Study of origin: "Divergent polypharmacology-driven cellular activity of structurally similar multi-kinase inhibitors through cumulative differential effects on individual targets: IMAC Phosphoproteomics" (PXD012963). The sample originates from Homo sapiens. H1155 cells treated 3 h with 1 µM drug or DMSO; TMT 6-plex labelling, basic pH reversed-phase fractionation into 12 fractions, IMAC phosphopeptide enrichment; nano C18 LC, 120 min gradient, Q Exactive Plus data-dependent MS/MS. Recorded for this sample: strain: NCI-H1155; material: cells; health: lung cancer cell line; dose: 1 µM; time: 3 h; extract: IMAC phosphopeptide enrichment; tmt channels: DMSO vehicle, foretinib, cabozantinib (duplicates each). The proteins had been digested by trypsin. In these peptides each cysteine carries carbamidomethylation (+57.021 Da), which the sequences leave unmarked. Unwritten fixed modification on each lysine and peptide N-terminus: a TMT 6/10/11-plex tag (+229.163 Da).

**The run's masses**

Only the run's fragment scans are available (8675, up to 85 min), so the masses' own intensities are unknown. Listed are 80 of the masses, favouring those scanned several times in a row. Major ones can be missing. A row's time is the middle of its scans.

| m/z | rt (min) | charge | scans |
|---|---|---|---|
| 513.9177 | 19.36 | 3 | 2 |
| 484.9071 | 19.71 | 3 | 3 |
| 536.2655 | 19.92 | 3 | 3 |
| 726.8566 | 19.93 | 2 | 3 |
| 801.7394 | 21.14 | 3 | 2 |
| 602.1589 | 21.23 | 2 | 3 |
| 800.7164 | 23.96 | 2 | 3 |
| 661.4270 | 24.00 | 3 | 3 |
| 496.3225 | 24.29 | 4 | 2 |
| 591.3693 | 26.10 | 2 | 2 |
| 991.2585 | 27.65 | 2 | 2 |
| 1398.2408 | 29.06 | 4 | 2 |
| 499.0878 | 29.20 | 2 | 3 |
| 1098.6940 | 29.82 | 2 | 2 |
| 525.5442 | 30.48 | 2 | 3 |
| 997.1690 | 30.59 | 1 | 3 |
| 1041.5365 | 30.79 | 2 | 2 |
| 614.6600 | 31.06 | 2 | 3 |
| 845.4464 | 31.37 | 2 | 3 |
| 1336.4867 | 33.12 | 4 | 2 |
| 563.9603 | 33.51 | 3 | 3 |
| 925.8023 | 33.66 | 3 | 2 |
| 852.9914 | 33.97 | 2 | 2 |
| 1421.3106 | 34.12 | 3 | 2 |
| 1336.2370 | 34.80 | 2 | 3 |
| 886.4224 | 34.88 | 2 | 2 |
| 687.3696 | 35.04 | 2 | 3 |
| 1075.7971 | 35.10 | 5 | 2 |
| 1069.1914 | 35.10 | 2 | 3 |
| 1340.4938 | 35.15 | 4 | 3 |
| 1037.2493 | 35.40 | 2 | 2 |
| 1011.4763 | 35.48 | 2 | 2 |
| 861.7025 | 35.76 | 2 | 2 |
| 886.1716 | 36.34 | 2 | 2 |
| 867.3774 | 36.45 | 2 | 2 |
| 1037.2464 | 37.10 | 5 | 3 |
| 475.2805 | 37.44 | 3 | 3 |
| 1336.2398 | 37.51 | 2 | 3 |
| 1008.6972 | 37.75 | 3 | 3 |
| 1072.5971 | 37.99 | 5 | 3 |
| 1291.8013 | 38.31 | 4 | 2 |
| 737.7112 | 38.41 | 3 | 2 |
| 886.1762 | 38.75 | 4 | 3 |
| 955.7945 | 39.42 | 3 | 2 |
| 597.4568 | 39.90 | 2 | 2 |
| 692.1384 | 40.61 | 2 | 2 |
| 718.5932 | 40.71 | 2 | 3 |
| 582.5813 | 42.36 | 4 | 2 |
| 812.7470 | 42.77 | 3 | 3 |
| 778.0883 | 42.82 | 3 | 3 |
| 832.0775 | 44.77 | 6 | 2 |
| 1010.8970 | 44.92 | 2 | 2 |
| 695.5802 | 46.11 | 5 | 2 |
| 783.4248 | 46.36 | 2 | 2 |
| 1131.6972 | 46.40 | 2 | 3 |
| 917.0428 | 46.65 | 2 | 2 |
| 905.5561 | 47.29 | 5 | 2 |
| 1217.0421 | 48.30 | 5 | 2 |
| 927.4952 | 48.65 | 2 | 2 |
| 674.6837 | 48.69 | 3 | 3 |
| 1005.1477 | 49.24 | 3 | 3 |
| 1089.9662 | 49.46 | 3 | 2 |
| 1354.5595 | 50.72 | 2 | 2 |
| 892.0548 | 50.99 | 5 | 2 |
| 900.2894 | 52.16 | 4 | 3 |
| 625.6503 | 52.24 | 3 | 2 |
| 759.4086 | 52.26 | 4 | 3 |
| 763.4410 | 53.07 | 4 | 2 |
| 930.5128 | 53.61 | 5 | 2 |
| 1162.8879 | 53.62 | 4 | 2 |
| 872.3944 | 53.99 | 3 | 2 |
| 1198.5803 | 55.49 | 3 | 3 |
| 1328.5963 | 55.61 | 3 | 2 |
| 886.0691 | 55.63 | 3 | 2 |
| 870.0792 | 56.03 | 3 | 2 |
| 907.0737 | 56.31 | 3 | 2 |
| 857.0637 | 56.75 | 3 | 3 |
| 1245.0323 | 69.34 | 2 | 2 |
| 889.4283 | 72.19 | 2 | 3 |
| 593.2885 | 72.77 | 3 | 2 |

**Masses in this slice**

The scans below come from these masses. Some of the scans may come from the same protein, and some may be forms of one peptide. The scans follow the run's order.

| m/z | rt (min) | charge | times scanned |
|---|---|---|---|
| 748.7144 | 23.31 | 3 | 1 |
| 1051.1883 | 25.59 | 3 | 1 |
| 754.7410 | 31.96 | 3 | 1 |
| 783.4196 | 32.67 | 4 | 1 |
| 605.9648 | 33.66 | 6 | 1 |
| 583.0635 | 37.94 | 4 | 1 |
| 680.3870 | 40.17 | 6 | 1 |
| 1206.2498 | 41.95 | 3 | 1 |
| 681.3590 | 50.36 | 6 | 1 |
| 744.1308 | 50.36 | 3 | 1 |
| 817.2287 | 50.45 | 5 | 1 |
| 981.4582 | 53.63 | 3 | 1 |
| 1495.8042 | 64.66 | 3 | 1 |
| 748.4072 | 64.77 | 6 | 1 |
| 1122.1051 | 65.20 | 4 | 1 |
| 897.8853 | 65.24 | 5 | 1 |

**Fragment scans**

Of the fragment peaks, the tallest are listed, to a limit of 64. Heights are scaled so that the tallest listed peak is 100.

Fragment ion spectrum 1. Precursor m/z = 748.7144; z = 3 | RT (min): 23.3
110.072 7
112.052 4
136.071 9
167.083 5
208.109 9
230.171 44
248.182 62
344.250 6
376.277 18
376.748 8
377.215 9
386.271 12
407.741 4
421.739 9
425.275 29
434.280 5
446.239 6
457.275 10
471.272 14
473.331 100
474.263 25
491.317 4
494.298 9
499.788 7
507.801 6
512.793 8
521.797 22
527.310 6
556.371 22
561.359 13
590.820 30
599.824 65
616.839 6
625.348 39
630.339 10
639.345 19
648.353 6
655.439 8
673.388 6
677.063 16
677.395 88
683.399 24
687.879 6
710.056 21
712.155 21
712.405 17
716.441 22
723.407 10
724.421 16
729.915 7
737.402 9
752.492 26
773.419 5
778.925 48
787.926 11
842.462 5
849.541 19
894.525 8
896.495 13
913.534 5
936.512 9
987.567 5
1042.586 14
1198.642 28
Ions assigned: y2 at 473.331, b10-H3PO4^2 at 599.824, whole tag at 230.171, y6-H3PO4^2 at 425.275, b10-H3PO4 at 1198.642, y5-H3PO4 at 752.492, y6^2 at 474.263, b8^2 at 521.797, y3-H3PO4 at 556.371, y6-H3PO4 at 849.541, y1 at 376.277, b8 at 1042.586, b7^2 at 471.272, b1 at 386.271, b5-H2O at 723.407, y4^2 at 377.215, b6^2 at 421.739, y4-H3PO4 at 655.439, y5-H3PO4^2 at 376.748, b8-H2O^2 at 512.793, b11-H3PO4^2 at 648.353, b6 at 842.462
ID: RPGNSTVTSS[Phospho]PPVT[Phospho]PK isolated at M+1 - 90%; or RPGNSTVTS[Phospho]SPPVT[Phospho]PK isolated at M+1 - 5%
The peaks do not settle the modification site.
Protein: Treslin (TICRR, Q7Z2Z1)

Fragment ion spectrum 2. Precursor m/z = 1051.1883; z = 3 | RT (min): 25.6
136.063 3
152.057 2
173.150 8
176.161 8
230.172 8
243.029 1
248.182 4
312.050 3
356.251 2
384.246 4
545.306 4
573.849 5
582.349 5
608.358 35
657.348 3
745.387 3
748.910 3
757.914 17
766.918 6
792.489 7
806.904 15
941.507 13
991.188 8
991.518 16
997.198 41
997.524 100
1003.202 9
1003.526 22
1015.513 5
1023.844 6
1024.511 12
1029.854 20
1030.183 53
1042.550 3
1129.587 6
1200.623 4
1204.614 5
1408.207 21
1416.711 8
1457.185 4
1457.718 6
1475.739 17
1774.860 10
Ions assigned: p-CH4SO^3 iso1 at 1030.183, p-CH4SO^3 at 1029.854, y14 at 1475.739, y8 at 941.507, y17 at 1774.860, whole tag at 230.172, b6-CH4SO at 792.489, b11-NH3 at 1457.718, y10 at 1129.587, b4-CH4SO at 582.349, y23-H3PO4^2 at 1204.614, b2-CH4SO at 384.246, y11 at 1200.623, y9 at 1042.550, y6 at 745.387
ID: M[Oxidation]APTPIPTRS[Phospho]PSDSSTASTPVAEQIER - 65%; or M[Oxidation]APT[Phospho]PIPTRSPSDSSTASTPVAEQIER - 15%; or M[Oxidation]APTPIPT[Phospho]RSPSDSSTASTPVAEQIER - 5%
The peaks do not settle the modification site.
Protein: Drebrin (DBN1, Q16643)

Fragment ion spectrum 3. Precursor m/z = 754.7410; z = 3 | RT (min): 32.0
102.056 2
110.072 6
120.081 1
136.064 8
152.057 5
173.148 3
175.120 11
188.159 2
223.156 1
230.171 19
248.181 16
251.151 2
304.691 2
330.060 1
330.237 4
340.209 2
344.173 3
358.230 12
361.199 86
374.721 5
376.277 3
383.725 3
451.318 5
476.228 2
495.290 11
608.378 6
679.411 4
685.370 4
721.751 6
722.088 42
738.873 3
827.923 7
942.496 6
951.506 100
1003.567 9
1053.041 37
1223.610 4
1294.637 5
Ions assigned: b12^2 at 951.506, y2 at 361.199, whole tag at 230.171, b1 at 358.230, y1 at 175.120, b2 at 495.290, y11^2 at 827.923, imm(H) at 110.072, b12-H2O^2 at 942.496, b3 at 608.378, b5-H2O^2 at 374.721, b4 at 679.411, a1 at 330.237, y2-NH3 at 344.173, b5^2 at 383.725, b3^2 at 304.691, y3 at 476.228, b4^2 at 340.209, imm(E) at 102.056, int(HL) at 251.151, int(HL-CO) at 223.156
ID: QHLASIYEKEEDWR - 99%
Protein: COP9 signalosome complex subunit 4 (COPS4, Q9BT78)

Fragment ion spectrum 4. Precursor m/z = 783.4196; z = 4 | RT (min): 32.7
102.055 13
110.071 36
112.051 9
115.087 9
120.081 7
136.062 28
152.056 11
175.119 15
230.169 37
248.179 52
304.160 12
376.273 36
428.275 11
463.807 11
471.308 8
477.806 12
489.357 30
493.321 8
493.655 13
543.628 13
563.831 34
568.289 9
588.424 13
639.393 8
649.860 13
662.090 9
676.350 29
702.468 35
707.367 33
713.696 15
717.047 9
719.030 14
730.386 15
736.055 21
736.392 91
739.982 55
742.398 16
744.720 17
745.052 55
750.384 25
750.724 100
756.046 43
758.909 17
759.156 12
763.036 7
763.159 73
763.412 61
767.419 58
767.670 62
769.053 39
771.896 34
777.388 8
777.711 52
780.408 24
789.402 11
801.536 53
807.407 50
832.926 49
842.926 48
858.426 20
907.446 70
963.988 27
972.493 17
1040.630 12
Ions assigned: b14^2 at 907.446, p-CH4SO^4 iso1 at 767.670, p-CH4SO^4 at 767.419, y5 at 801.536, b12^2 at 807.407, b13^2 at 842.926, whole tag at 230.169, y1 at 376.273, y4 at 702.468, b11^2 at 771.896, b7^2 at 563.831, b10^2 at 707.367, y2 at 489.357, b15^2 at 963.988, imm(E) at 102.055, y3 at 588.424, b9^2 at 649.860, y7-NH3 at 1040.630, b5^2 at 477.806, b4^2 at 428.275
ID: KNPGVGN[Deamidated]GDDEAAELM[Oxidation]QQVNVLK - 95%
Protein: Microtubule-associated protein RP/EB family member 1 (MAPRE1, Q15691)

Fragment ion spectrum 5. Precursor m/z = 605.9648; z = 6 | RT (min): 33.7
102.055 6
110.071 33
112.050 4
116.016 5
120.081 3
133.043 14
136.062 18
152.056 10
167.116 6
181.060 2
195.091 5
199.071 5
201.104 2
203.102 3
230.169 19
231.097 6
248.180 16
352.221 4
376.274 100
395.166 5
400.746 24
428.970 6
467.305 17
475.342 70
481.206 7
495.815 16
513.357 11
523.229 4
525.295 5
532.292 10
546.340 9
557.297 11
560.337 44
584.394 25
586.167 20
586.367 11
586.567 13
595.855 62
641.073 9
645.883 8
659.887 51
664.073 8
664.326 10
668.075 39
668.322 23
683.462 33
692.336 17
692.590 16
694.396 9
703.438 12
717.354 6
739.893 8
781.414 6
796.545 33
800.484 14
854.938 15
Ions assigned: y1 at 376.274, y2 at 475.342, b10^2 at 595.855, b11^2 at 659.887, b9^2 at 560.337, b6 at 796.545, b5 at 683.462, imm(H) at 110.071, b4 at 584.394, y5^2 at 400.746, whole tag at 230.169, b7^2 at 467.305, b8^2 at 495.815, b14^2 at 854.938, y5 at 800.484, imm(C(cam)) at 133.043, y4 at 703.438, b3 at 513.357, b12^2 at 739.893, b13-H2O^2 at 781.414, imm(E) at 102.055, int(TE) at 231.097, int(HGEA) at 395.166, y4^2 at 352.221, int(TE-CO) at 203.102
ID: LGLAVIHGEAQCTELDM[Oxidation]DDGRHS[Phospho]PPMVK - 90%; or LGLAVIHGEAQCT[Phospho]ELDM[Oxidation]DDGRHSPPMVK - 10%
The peaks do not settle the modification site.
Protein: Phosphoribosyl pyrophosphate synthase-associated protein 1 (PRPSAP1, Q14558)

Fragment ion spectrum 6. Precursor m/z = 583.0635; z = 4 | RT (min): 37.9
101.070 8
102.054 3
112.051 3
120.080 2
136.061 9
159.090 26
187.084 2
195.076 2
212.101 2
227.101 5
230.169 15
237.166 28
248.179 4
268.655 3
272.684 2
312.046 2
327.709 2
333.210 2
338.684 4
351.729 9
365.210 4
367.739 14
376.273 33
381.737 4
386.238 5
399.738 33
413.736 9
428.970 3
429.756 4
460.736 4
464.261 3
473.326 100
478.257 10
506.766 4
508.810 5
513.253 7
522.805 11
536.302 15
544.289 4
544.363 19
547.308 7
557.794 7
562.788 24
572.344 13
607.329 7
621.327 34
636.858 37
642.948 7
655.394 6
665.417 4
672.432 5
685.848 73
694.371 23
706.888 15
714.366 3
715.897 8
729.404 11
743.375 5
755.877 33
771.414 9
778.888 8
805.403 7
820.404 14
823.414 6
Ions assigned: y2 at 473.326, b8^2 at 685.848, b8-H3PO4^2 at 636.858, b7^2 at 621.327, y1 at 376.273, y2^2 at 237.166, imm(W) at 159.090, b6-H2O^2 at 562.788, y3 at 544.363, whole tag at 230.169, b10-H2O^2 at 820.404, b7-H3PO4^2 at 572.344, b6-H3PO4^2 at 522.805, b2^2 at 351.729, b9^2 at 778.888, imm(Q) at 101.070, b5-H2O^2 at 513.253, y4-NH3 at 655.394, b3-H3PO4^2 at 386.238, b4-H3PO4^2 at 429.756, imm(E) at 102.054, y3^2 at 272.684
ID: KDS[Phospho]SSVVEWTQAPK - 80%; or KDSS[Phospho]SVVEWTQAPK - 15%
The peaks do not settle the modification site.
Protein: TBC1 domain family member 15 (TBC1D15, Q8TC07)

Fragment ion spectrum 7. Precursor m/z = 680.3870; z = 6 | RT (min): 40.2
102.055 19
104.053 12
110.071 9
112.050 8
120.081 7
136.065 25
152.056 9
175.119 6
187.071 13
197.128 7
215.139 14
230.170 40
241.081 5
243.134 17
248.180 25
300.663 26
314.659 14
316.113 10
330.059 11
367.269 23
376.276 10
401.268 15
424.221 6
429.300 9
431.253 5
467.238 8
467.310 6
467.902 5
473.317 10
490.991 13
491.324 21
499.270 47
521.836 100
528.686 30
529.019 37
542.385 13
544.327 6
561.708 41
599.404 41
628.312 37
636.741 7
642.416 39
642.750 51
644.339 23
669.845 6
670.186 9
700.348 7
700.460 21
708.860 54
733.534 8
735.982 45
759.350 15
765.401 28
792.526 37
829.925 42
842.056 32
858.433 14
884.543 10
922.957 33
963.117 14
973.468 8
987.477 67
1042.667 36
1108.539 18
Ions assigned: y5^2 at 521.836, y11^3 iso1 at 642.750, b3-CH4SO at 499.270, y7^2 at 735.982, y10^3 at 599.404, y9^3 at 561.708, whole tag at 230.170, y11^3 at 642.416, b4-CH4SO at 628.312, y8^3 iso1 at 529.019, y8^2 at 792.526, y5 at 1042.667, y9^2 at 842.056, y8^3 at 528.686, y2^2 at 367.269, y7^3 iso1 at 491.324, y6^2 at 700.460, imm(E) at 102.055, b5-CH4SO at 759.350, y11^2 at 963.117, y7^3 at 490.991, int(LAK) at 542.385, imm(M) at 104.053, int(EGE) at 316.113, y1 at 376.276, y2 at 733.534, int(GKE) at 544.327, y6^3 at 467.310
ID: AM[Oxidation]DEMNGKEIEGEEIEIVLAKPPDKK isolated at M+2 - 35%; or AM[Oxidation]DEMN[Deamidated]GKEIEGEEIEIVLAKPPDKK isolated at M+1 - 30%; or AMDEM[Oxidation]NGKEIEGEEIEIVLAKPPDKK isolated at M+2 - 25%
Protein: Heterogeneous nuclear ribonucleoprotein R (HNRNPR, O43390)

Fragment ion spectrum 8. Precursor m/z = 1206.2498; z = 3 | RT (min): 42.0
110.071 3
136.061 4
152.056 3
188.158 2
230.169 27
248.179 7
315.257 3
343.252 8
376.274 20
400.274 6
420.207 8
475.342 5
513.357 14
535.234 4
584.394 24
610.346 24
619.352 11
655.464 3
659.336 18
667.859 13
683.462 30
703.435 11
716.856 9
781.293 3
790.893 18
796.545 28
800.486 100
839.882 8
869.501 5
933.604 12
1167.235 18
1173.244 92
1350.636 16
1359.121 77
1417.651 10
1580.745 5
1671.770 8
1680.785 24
Ions assigned: y5 at 800.486, b5 at 683.462, b6 at 796.545, whole tag at 230.169, y9-H3PO4^2 at 610.346, b4 at 584.394, y1 at 376.274, y12-H3PO4^2 at 790.893, y9^2 at 659.336, b3 at 513.357, y10-H3PO4^2 at 667.859, b7 at 933.604, y4 at 703.435, y23-H3PO4^2 at 1417.651, y10^2 at 716.856, y12^2 at 839.882, b1 at 343.252, b2 at 400.274, y2 at 475.342, y6-H3PO4 at 869.501, imm(H) at 110.071, a5 at 655.464, a1 at 315.257
ID: LGLAVIHGEAQCTELDMDDGRHS[Phospho]PPMVK isolated at M+2 - 85%; or LGLAVIHGEAQ[Deamidated]CTELDMDDGRHS[Phospho]PPMVK isolated at M+1 - 15%
Deamidation and a 13C precursor both add about 1 Da.
Protein: Phosphoribosyl pyrophosphate synthase-associated protein 1 (PRPSAP1, Q14558)

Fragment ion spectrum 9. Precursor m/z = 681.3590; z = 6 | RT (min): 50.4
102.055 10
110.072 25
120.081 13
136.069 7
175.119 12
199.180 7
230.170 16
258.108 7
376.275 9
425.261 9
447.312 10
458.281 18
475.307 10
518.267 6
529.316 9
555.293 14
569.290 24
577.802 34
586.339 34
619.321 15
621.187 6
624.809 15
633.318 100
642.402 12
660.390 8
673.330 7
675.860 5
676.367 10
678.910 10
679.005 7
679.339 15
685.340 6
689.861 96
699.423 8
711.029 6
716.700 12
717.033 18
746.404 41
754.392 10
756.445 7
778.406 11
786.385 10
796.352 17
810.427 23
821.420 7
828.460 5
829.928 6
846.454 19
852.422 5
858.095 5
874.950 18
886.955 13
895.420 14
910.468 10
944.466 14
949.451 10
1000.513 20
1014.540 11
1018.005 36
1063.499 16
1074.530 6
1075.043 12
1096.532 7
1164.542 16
Ions assigned: b9^2 at 633.318, b10^2 at 689.861, b11^2 at 746.404, y14^2 at 1018.005, b3 at 586.339, imm(H) at 110.072, b8^2 at 569.290, b12^2 at 810.427, b7 at 1000.513, b2 at 458.281, b13^2 at 874.950, y15^3 iso1 at 717.033, whole tag at 230.170, y9 at 1164.542, y8 at 1063.499, b9-NH3^2 at 624.809, y14^3 iso1 at 679.339, y13^2 at 944.466, imm(F) at 120.081, y12^2 at 886.955, y1 at 175.119, y15^3 at 716.700, b16-H2O^2 at 1014.540, imm(E) at 102.055, y16^3 at 754.392, b14^2 at 910.468, y6 at 786.385, y7 at 949.451, y3 at 425.261, b4 at 699.423, int(QE) at 258.108, y11-NH3^2 at 821.420, y14^3 at 679.005, y15^2 at 1074.530, y5 at 685.340, y11^2 at 829.928, b5 at 828.460
ID: IDQLEGDHQLIQEALIFDNKHTNYTMEHIR isolated at M+3 - 99%
Protein: Alpha-actinin-1 (ACTN1, P12814)

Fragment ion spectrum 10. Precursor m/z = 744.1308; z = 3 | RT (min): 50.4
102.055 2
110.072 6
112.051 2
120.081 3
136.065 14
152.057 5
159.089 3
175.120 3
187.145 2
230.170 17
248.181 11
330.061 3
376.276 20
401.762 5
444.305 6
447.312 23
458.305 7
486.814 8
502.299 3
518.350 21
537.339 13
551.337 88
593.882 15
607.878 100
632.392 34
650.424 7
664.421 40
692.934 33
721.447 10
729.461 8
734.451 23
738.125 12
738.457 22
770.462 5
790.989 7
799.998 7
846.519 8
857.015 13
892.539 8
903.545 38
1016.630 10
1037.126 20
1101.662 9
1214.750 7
Ions assigned: b7^2 at 607.878, b6^2 at 551.337, b8^2 at 664.421, y7 at 903.545, y4 at 632.392, b9^2 at 692.934, y2 at 447.312, b10-H2O^2 at 734.451, p-NH3^3 at 738.457, y3 at 518.350, y1 at 376.276, whole tag at 230.170, b12^2 at 857.015, p-H2O^3 at 738.125, y8 at 1016.630, b6 at 1101.662, b13^2 at 892.539, b5^2 at 486.814, y6 at 846.519, b7 at 1214.750, b4^2 at 458.305, b11-H2O^2 at 790.989, b11^2 at 799.998, b3^2 at 401.762, imm(E) at 102.055
ID: KQSLGELIGTLNAAK - 99%
Protein: Triosephosphate isomerase (TPI1, P60174)

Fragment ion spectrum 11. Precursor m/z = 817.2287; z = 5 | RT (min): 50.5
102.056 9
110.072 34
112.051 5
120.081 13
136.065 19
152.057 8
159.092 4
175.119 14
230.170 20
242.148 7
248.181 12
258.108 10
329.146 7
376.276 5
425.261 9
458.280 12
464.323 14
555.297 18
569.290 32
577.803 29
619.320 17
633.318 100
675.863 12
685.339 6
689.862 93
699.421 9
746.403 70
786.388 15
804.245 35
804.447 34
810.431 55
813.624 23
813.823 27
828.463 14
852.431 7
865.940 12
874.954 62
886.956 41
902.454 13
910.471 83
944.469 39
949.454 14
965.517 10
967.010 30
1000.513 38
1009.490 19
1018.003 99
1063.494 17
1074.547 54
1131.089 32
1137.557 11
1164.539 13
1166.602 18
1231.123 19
Ions assigned: b9^2 at 633.318, y14^2 at 1018.003, b10^2 at 689.862, b14^2 at 910.471, b11^2 at 746.403, b13^2 at 874.954, b12^2 at 810.431, y15^2 at 1074.547, y12^2 at 886.956, y13^2 at 944.469, b7 at 1000.513, imm(H) at 110.072, y16^2 at 1131.089, b8^2 at 569.290, b15^2 at 967.010, whole tag at 230.170, y14-NH3^2 at 1009.490, y18^2 at 1231.123, y17^2 at 1166.602, y8 at 1063.494, y6 at 786.388, y7 at 949.454, y1 at 175.119, b5 at 828.463, y9 at 1164.539, imm(F) at 120.081, b2 at 458.280, b13-H2O^2 at 865.940, int(QE) at 258.108, b4 at 699.421, y3 at 425.261, imm(E) at 102.056, int(QL) at 242.148, int(QEA) at 329.146, y5 at 685.339
ID: IDQLEGDHQLIQEALIFDNKHTNYTMEHIR isolated at M+2 - 99%
Protein: Alpha-actinin-1 (ACTN1, P12814)

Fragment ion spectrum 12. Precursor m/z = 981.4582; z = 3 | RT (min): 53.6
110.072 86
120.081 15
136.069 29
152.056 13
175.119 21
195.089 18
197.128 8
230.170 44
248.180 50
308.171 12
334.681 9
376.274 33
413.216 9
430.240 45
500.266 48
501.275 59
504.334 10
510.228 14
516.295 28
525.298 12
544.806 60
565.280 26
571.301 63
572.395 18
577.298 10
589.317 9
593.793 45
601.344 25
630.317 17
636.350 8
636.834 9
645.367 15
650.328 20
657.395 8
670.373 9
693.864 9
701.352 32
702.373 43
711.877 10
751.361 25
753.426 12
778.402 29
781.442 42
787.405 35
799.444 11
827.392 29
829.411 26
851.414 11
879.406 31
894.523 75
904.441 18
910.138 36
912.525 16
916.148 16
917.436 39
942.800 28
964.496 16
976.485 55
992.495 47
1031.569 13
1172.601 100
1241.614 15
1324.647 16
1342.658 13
Ions assigned: y11 at 1172.601, imm(H) at 110.072, b7-H3PO4 at 894.523, b4-H3PO4 at 571.301, b9-H3PO4^2 at 544.806, y5 at 501.275, y9 at 976.485, b3-H3PO4 at 500.266, b7 at 992.495, b9^2 at 593.793, y4 at 430.240, whole tag at 230.170, b12-H3PO4^2 at 702.373, b6-H3PO4 at 781.442, y7 at 701.352, b6 at 879.406, b8-H3PO4^2 at 516.295, y8 at 829.411, b8^2 at 565.280, b12^2 at 751.361, b10-H3PO4^2 at 601.344, y1 at 175.119, b10^2 at 650.328, y6 at 630.317, a7 at 964.496, y12-H3PO4 at 1241.614, imm(F) at 120.081, y13-H3PO4 at 1342.658, b8-H3PO4 at 1031.569, int(IHG) at 308.171, a6 at 851.414, y4-NH3 at 413.216, int(PV) at 197.128
ID: SNS[Phospho]APLIHGLSDTS[Phospho]PVFQAEAPSAR isolated at M+1 - 50%; or S[Phospho]NSAPLIHGLSDTS[Phospho]PVFQAEAPSAR isolated at M+1 - 45%
The peaks do not settle the modification site.
Protein: PPP2R1A-PPP2R2A-interacting phosphatase regulator 1 (PABIR1, Q96E09)

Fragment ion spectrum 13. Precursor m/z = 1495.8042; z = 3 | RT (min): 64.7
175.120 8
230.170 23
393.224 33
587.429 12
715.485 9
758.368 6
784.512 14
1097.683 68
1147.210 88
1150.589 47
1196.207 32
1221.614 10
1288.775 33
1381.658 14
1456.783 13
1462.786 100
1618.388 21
Ions assigned: b16-H3PO4^2 at 1147.210, b15-H3PO4^2 at 1097.683, y10 at 1150.589, b19-H3PO4^2 at 1288.775, y3 at 393.224, b16^2 at 1196.207, whole tag at 230.170, b3-H3PO4 at 784.512, y12 at 1381.658, b1 at 587.429, y11 at 1221.614, b2 at 715.485, y1 at 175.120
ID: KQS[Phospho]LGELIGTLNAAKVPADTEVVCAPPTAYIDFAR isolated at M+2 - 85%; or KQSLGELIGT[Phospho]LNAAKVPADTEVVCAPPTAYIDFAR isolated at M+2 - 5%
The peaks do not settle the modification site.
Protein: Triosephosphate isomerase (TPI1, P60174)

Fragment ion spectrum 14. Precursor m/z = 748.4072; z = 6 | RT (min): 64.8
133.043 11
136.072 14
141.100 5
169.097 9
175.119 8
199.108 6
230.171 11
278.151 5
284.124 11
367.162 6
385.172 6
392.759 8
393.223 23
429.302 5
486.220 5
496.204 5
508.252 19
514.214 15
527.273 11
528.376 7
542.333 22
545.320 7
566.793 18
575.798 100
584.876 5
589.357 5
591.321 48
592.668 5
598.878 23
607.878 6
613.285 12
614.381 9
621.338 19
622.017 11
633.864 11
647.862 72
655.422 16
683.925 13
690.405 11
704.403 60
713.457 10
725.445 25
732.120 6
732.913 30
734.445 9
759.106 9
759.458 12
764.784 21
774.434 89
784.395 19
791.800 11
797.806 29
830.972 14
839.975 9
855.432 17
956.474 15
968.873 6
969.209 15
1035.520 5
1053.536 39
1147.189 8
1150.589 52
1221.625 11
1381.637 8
Ions assigned: y10^2 at 575.798, b10-H2O^2 at 774.434, b7^2 at 647.862, b8^2 at 704.403, y10 at 1150.589, b6^2 at 591.321, y9 at 1053.536, b9^2 at 732.913, b16^3 at 797.806, y3 at 393.223, b7-H3PO4^2 at 598.878, b6-H3PO4^2 at 542.333, b15^3 at 764.784, y6 at 784.395, y4 at 508.252, y5 at 621.338, y10-H2O^2 at 566.793, y7 at 855.432, b8-H3PO4^2 at 655.422, int(PADTE) at 514.214, b21^3 iso1 at 969.209, y8 at 956.474, b11-H2O^2 at 830.972, b9-H3PO4^2 at 683.925, int(PADTEV) at 613.285, y9^2 at 527.273, whole tag at 230.171, imm(C(cam)) at 133.043, int(PAD) at 284.124, y11 at 1221.625, int(PA) at 169.097, b11^2 at 839.975, int(NAAK) at 614.381, b10-H3PO4^2 at 734.445, y1 at 175.119, b3-H3PO4^2 at 392.759, int(PT) at 199.108, b21^3 at 968.873, int(PADT) at 385.172, y9-H2O at 1035.520, int(AK) at 429.302
ID: KQS[Phospho]LGELIGTLNAAKVPADTEVVCAPPTAYIDFAR isolated at M+2 - 90%; or KQS[Phospho]LGELIGTLN[Deamidated]AAKVPADTEVVCAPPTAYIDFAR isolated at M+1 - 10%
Deamidation and a 13C precursor both add about 1 Da.
Protein: Triosephosphate isomerase (TPI1, P60174)

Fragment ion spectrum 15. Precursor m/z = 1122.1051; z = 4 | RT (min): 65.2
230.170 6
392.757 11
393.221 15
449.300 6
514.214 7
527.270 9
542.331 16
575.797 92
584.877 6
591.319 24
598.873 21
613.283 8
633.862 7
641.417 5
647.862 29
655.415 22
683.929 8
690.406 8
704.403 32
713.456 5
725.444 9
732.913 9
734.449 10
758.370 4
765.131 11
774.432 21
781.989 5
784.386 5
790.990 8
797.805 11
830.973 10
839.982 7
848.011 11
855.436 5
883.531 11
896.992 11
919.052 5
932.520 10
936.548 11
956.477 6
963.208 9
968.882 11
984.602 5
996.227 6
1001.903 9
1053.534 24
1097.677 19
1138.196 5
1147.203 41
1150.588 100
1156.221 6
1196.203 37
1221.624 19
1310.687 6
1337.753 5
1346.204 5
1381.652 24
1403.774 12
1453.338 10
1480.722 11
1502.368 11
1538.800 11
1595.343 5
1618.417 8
Ions assigned: y10 at 1150.588, y10^2 at 575.797, b16-H3PO4^2 at 1147.203, b16^2 at 1196.203, b8^2 at 704.403, b7^2 at 647.862, y12 at 1381.652, y9 at 1053.534, b6^2 at 591.319, b8-H3PO4^2 at 655.415, b10-H2O^2 at 774.432, b7-H3PO4^2 at 598.873, y11 at 1221.624, b15-H3PO4^2 at 1097.677, b6-H3PO4^2 at 542.331, y3 at 393.221, b16^3 at 797.805, y27^2 at 1538.800, y13 at 1480.722, b13-H3PO4^2 at 883.531, b12^2 at 896.992, b12-H3PO4^2 at 848.011, b3-H3PO4^2 at 392.757, b10-H3PO4^2 at 734.449, b22-H3PO4^2 at 1453.338, b11-H2O^2 at 830.973, b13^2 at 932.520, b9^2 at 732.913, y9^2 at 527.270, b22^3 at 1001.903, int(PADTEV) at 613.283, b11-H3PO4^2 at 790.990, b9-H3PO4^2 at 683.929, b25-H3PO4^2 at 1618.417, int(PADTE) at 514.214, b11^2 at 839.982, b4-H3PO4^2 at 449.300, y8 at 956.477, whole tag at 230.170, y22^2 at 1310.687, b19^2 at 1337.753, y23^2 at 1346.204, y7 at 855.436, b14-H3PO4^2 at 919.052, y28^2 at 1595.343
ID: KQS[Phospho]LGELIGTLNAAKVPADTEVVCAPPTAYIDFAR isolated at M+2 - 99%
Protein: Triosephosphate isomerase (TPI1, P60174)

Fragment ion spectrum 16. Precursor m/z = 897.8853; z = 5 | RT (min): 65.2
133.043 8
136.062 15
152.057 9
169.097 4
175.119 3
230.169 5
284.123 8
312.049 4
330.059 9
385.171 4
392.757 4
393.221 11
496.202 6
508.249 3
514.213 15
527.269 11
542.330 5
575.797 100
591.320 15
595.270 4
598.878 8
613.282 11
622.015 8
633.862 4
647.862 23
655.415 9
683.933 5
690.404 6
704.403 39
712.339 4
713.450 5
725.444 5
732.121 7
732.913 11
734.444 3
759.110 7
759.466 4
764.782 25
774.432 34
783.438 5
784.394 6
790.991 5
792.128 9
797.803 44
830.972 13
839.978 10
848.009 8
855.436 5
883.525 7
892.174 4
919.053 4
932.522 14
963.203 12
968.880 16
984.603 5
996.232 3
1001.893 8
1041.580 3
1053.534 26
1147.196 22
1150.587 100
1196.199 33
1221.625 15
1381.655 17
Ions assigned: y10^2 at 575.797, y10 at 1150.587, b16^3 at 797.803, b8^2 at 704.403, b10-H2O^2 at 774.432, b16^2 at 1196.199, y9 at 1053.534, b15^3 at 764.782, b7^2 at 647.862, y12 at 1381.655, b21^3 at 968.880, int(PADTE) at 514.213, b6^2 at 591.320, y11 at 1221.625, b13^2 at 932.522, b11-H2O^2 at 830.972, y3 at 393.221, int(PADTEV) at 613.282, b9^2 at 732.913, y9^2 at 527.269, b11^2 at 839.978, b8-H3PO4^2 at 655.415, b12-H3PO4^2 at 848.009, imm(C(cam)) at 133.043, b22^3 at 1001.893, b7-H3PO4^2 at 598.878, int(PAD) at 284.123, b13-H3PO4^2 at 883.525, y6 at 784.394, y7 at 855.436, b6-H3PO4^2 at 542.330, b10^2 at 783.438, b11-H3PO4^2 at 790.991, whole tag at 230.169, b19^3 at 892.174, int(PA) at 169.097, int(PADT) at 385.171, b14-H3PO4^2 at 919.053, b3-H3PO4^2 at 392.757, b10-H3PO4^2 at 734.444, y1 at 175.119, y4 at 508.249
ID: KQS[Phospho]LGELIGTLNAAKVPADTEVVCAPPTAYIDFAR isolated at M+2 - 99%
Protein: Triosephosphate isomerase (TPI1, P60174)

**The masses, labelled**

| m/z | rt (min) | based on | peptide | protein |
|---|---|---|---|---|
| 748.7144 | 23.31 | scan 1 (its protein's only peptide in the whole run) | RPGNSTVTSS[Phospho]PPVT[Phospho]PK isolated at M+1 (site uncertain) | TICRR (rests on one peptide) |
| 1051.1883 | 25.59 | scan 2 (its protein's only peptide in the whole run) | M[Oxidation]APTPIPTRS[Phospho]PSDSSTASTPVAEQIER (site uncertain) | DBN1 (rests on one peptide) |
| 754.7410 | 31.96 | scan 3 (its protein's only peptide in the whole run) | QHLASIYEKEEDWR | COPS4 (rests on one peptide) |
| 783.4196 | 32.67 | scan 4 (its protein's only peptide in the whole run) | KNPGVGN[Deamidated]GDDEAAELM[Oxidation]QQVNVLK | MAPRE1 (rests on one peptide) |
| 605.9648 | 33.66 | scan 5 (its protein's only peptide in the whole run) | LGLAVIHGEAQCTELDM[Oxidation]DDGRHS[Phospho]PPMVK (site uncertain) | PRPSAP1 (rests on one peptide) |
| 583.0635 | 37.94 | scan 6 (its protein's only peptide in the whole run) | KDS[Phospho]SSVVEWTQAPK (site uncertain) | TBC1D15 (rests on one peptide) |
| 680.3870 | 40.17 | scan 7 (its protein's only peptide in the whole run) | AM[Oxidation]DEMNGKEIEGEEIEIVLAKPPDKK isolated at M+2 (modification uncertain) | HNRNPR (rests on one peptide) |
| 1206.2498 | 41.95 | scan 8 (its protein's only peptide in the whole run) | LGLAVIHGEAQCTELDMDDGRHS[Phospho]PPMVK isolated at M+2 | PRPSAP1 (rests on one peptide) |
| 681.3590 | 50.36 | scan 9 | IDQLEGDHQLIQEALIFDNKHTNYTMEHIR isolated at M+3 | ACTN1 |
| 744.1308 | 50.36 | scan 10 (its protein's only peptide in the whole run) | KQSLGELIGTLNAAK | TPI1 (rests on one peptide) |
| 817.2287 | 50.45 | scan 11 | IDQLEGDHQLIQEALIFDNKHTNYTMEHIR isolated at M+2 | ACTN1 |
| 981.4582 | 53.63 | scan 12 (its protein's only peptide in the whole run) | SNS[Phospho]APLIHGLSDTS[Phospho]PVFQAEAPSAR isolated at M+1 (site uncertain) | PABIR1 (rests on one peptide) |
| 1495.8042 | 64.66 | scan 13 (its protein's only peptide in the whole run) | KQS[Phospho]LGELIGTLNAAKVPADTEVVCAPPTAYIDFAR isolated at M+2 (site uncertain) | TPI1 (rests on one peptide) |
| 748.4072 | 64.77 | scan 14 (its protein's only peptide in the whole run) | KQS[Phospho]LGELIGTLNAAKVPADTEVVCAPPTAYIDFAR isolated at M+2 | TPI1 (rests on one peptide) |
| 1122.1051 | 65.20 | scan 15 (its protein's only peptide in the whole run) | KQS[Phospho]LGELIGTLNAAKVPADTEVVCAPPTAYIDFAR isolated at M+2 | TPI1 (rests on one peptide) |
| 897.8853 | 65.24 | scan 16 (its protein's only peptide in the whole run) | KQS[Phospho]LGELIGTLNAAKVPADTEVVCAPPTAYIDFAR isolated at M+2 | TPI1 (rests on one peptide) |

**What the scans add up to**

- Scans 10, 13, 14, 15 and 16: 2 peptides of Triosephosphate isomerase (TPI1, P60174). These scans cover residues 19-53 of its 249 residues.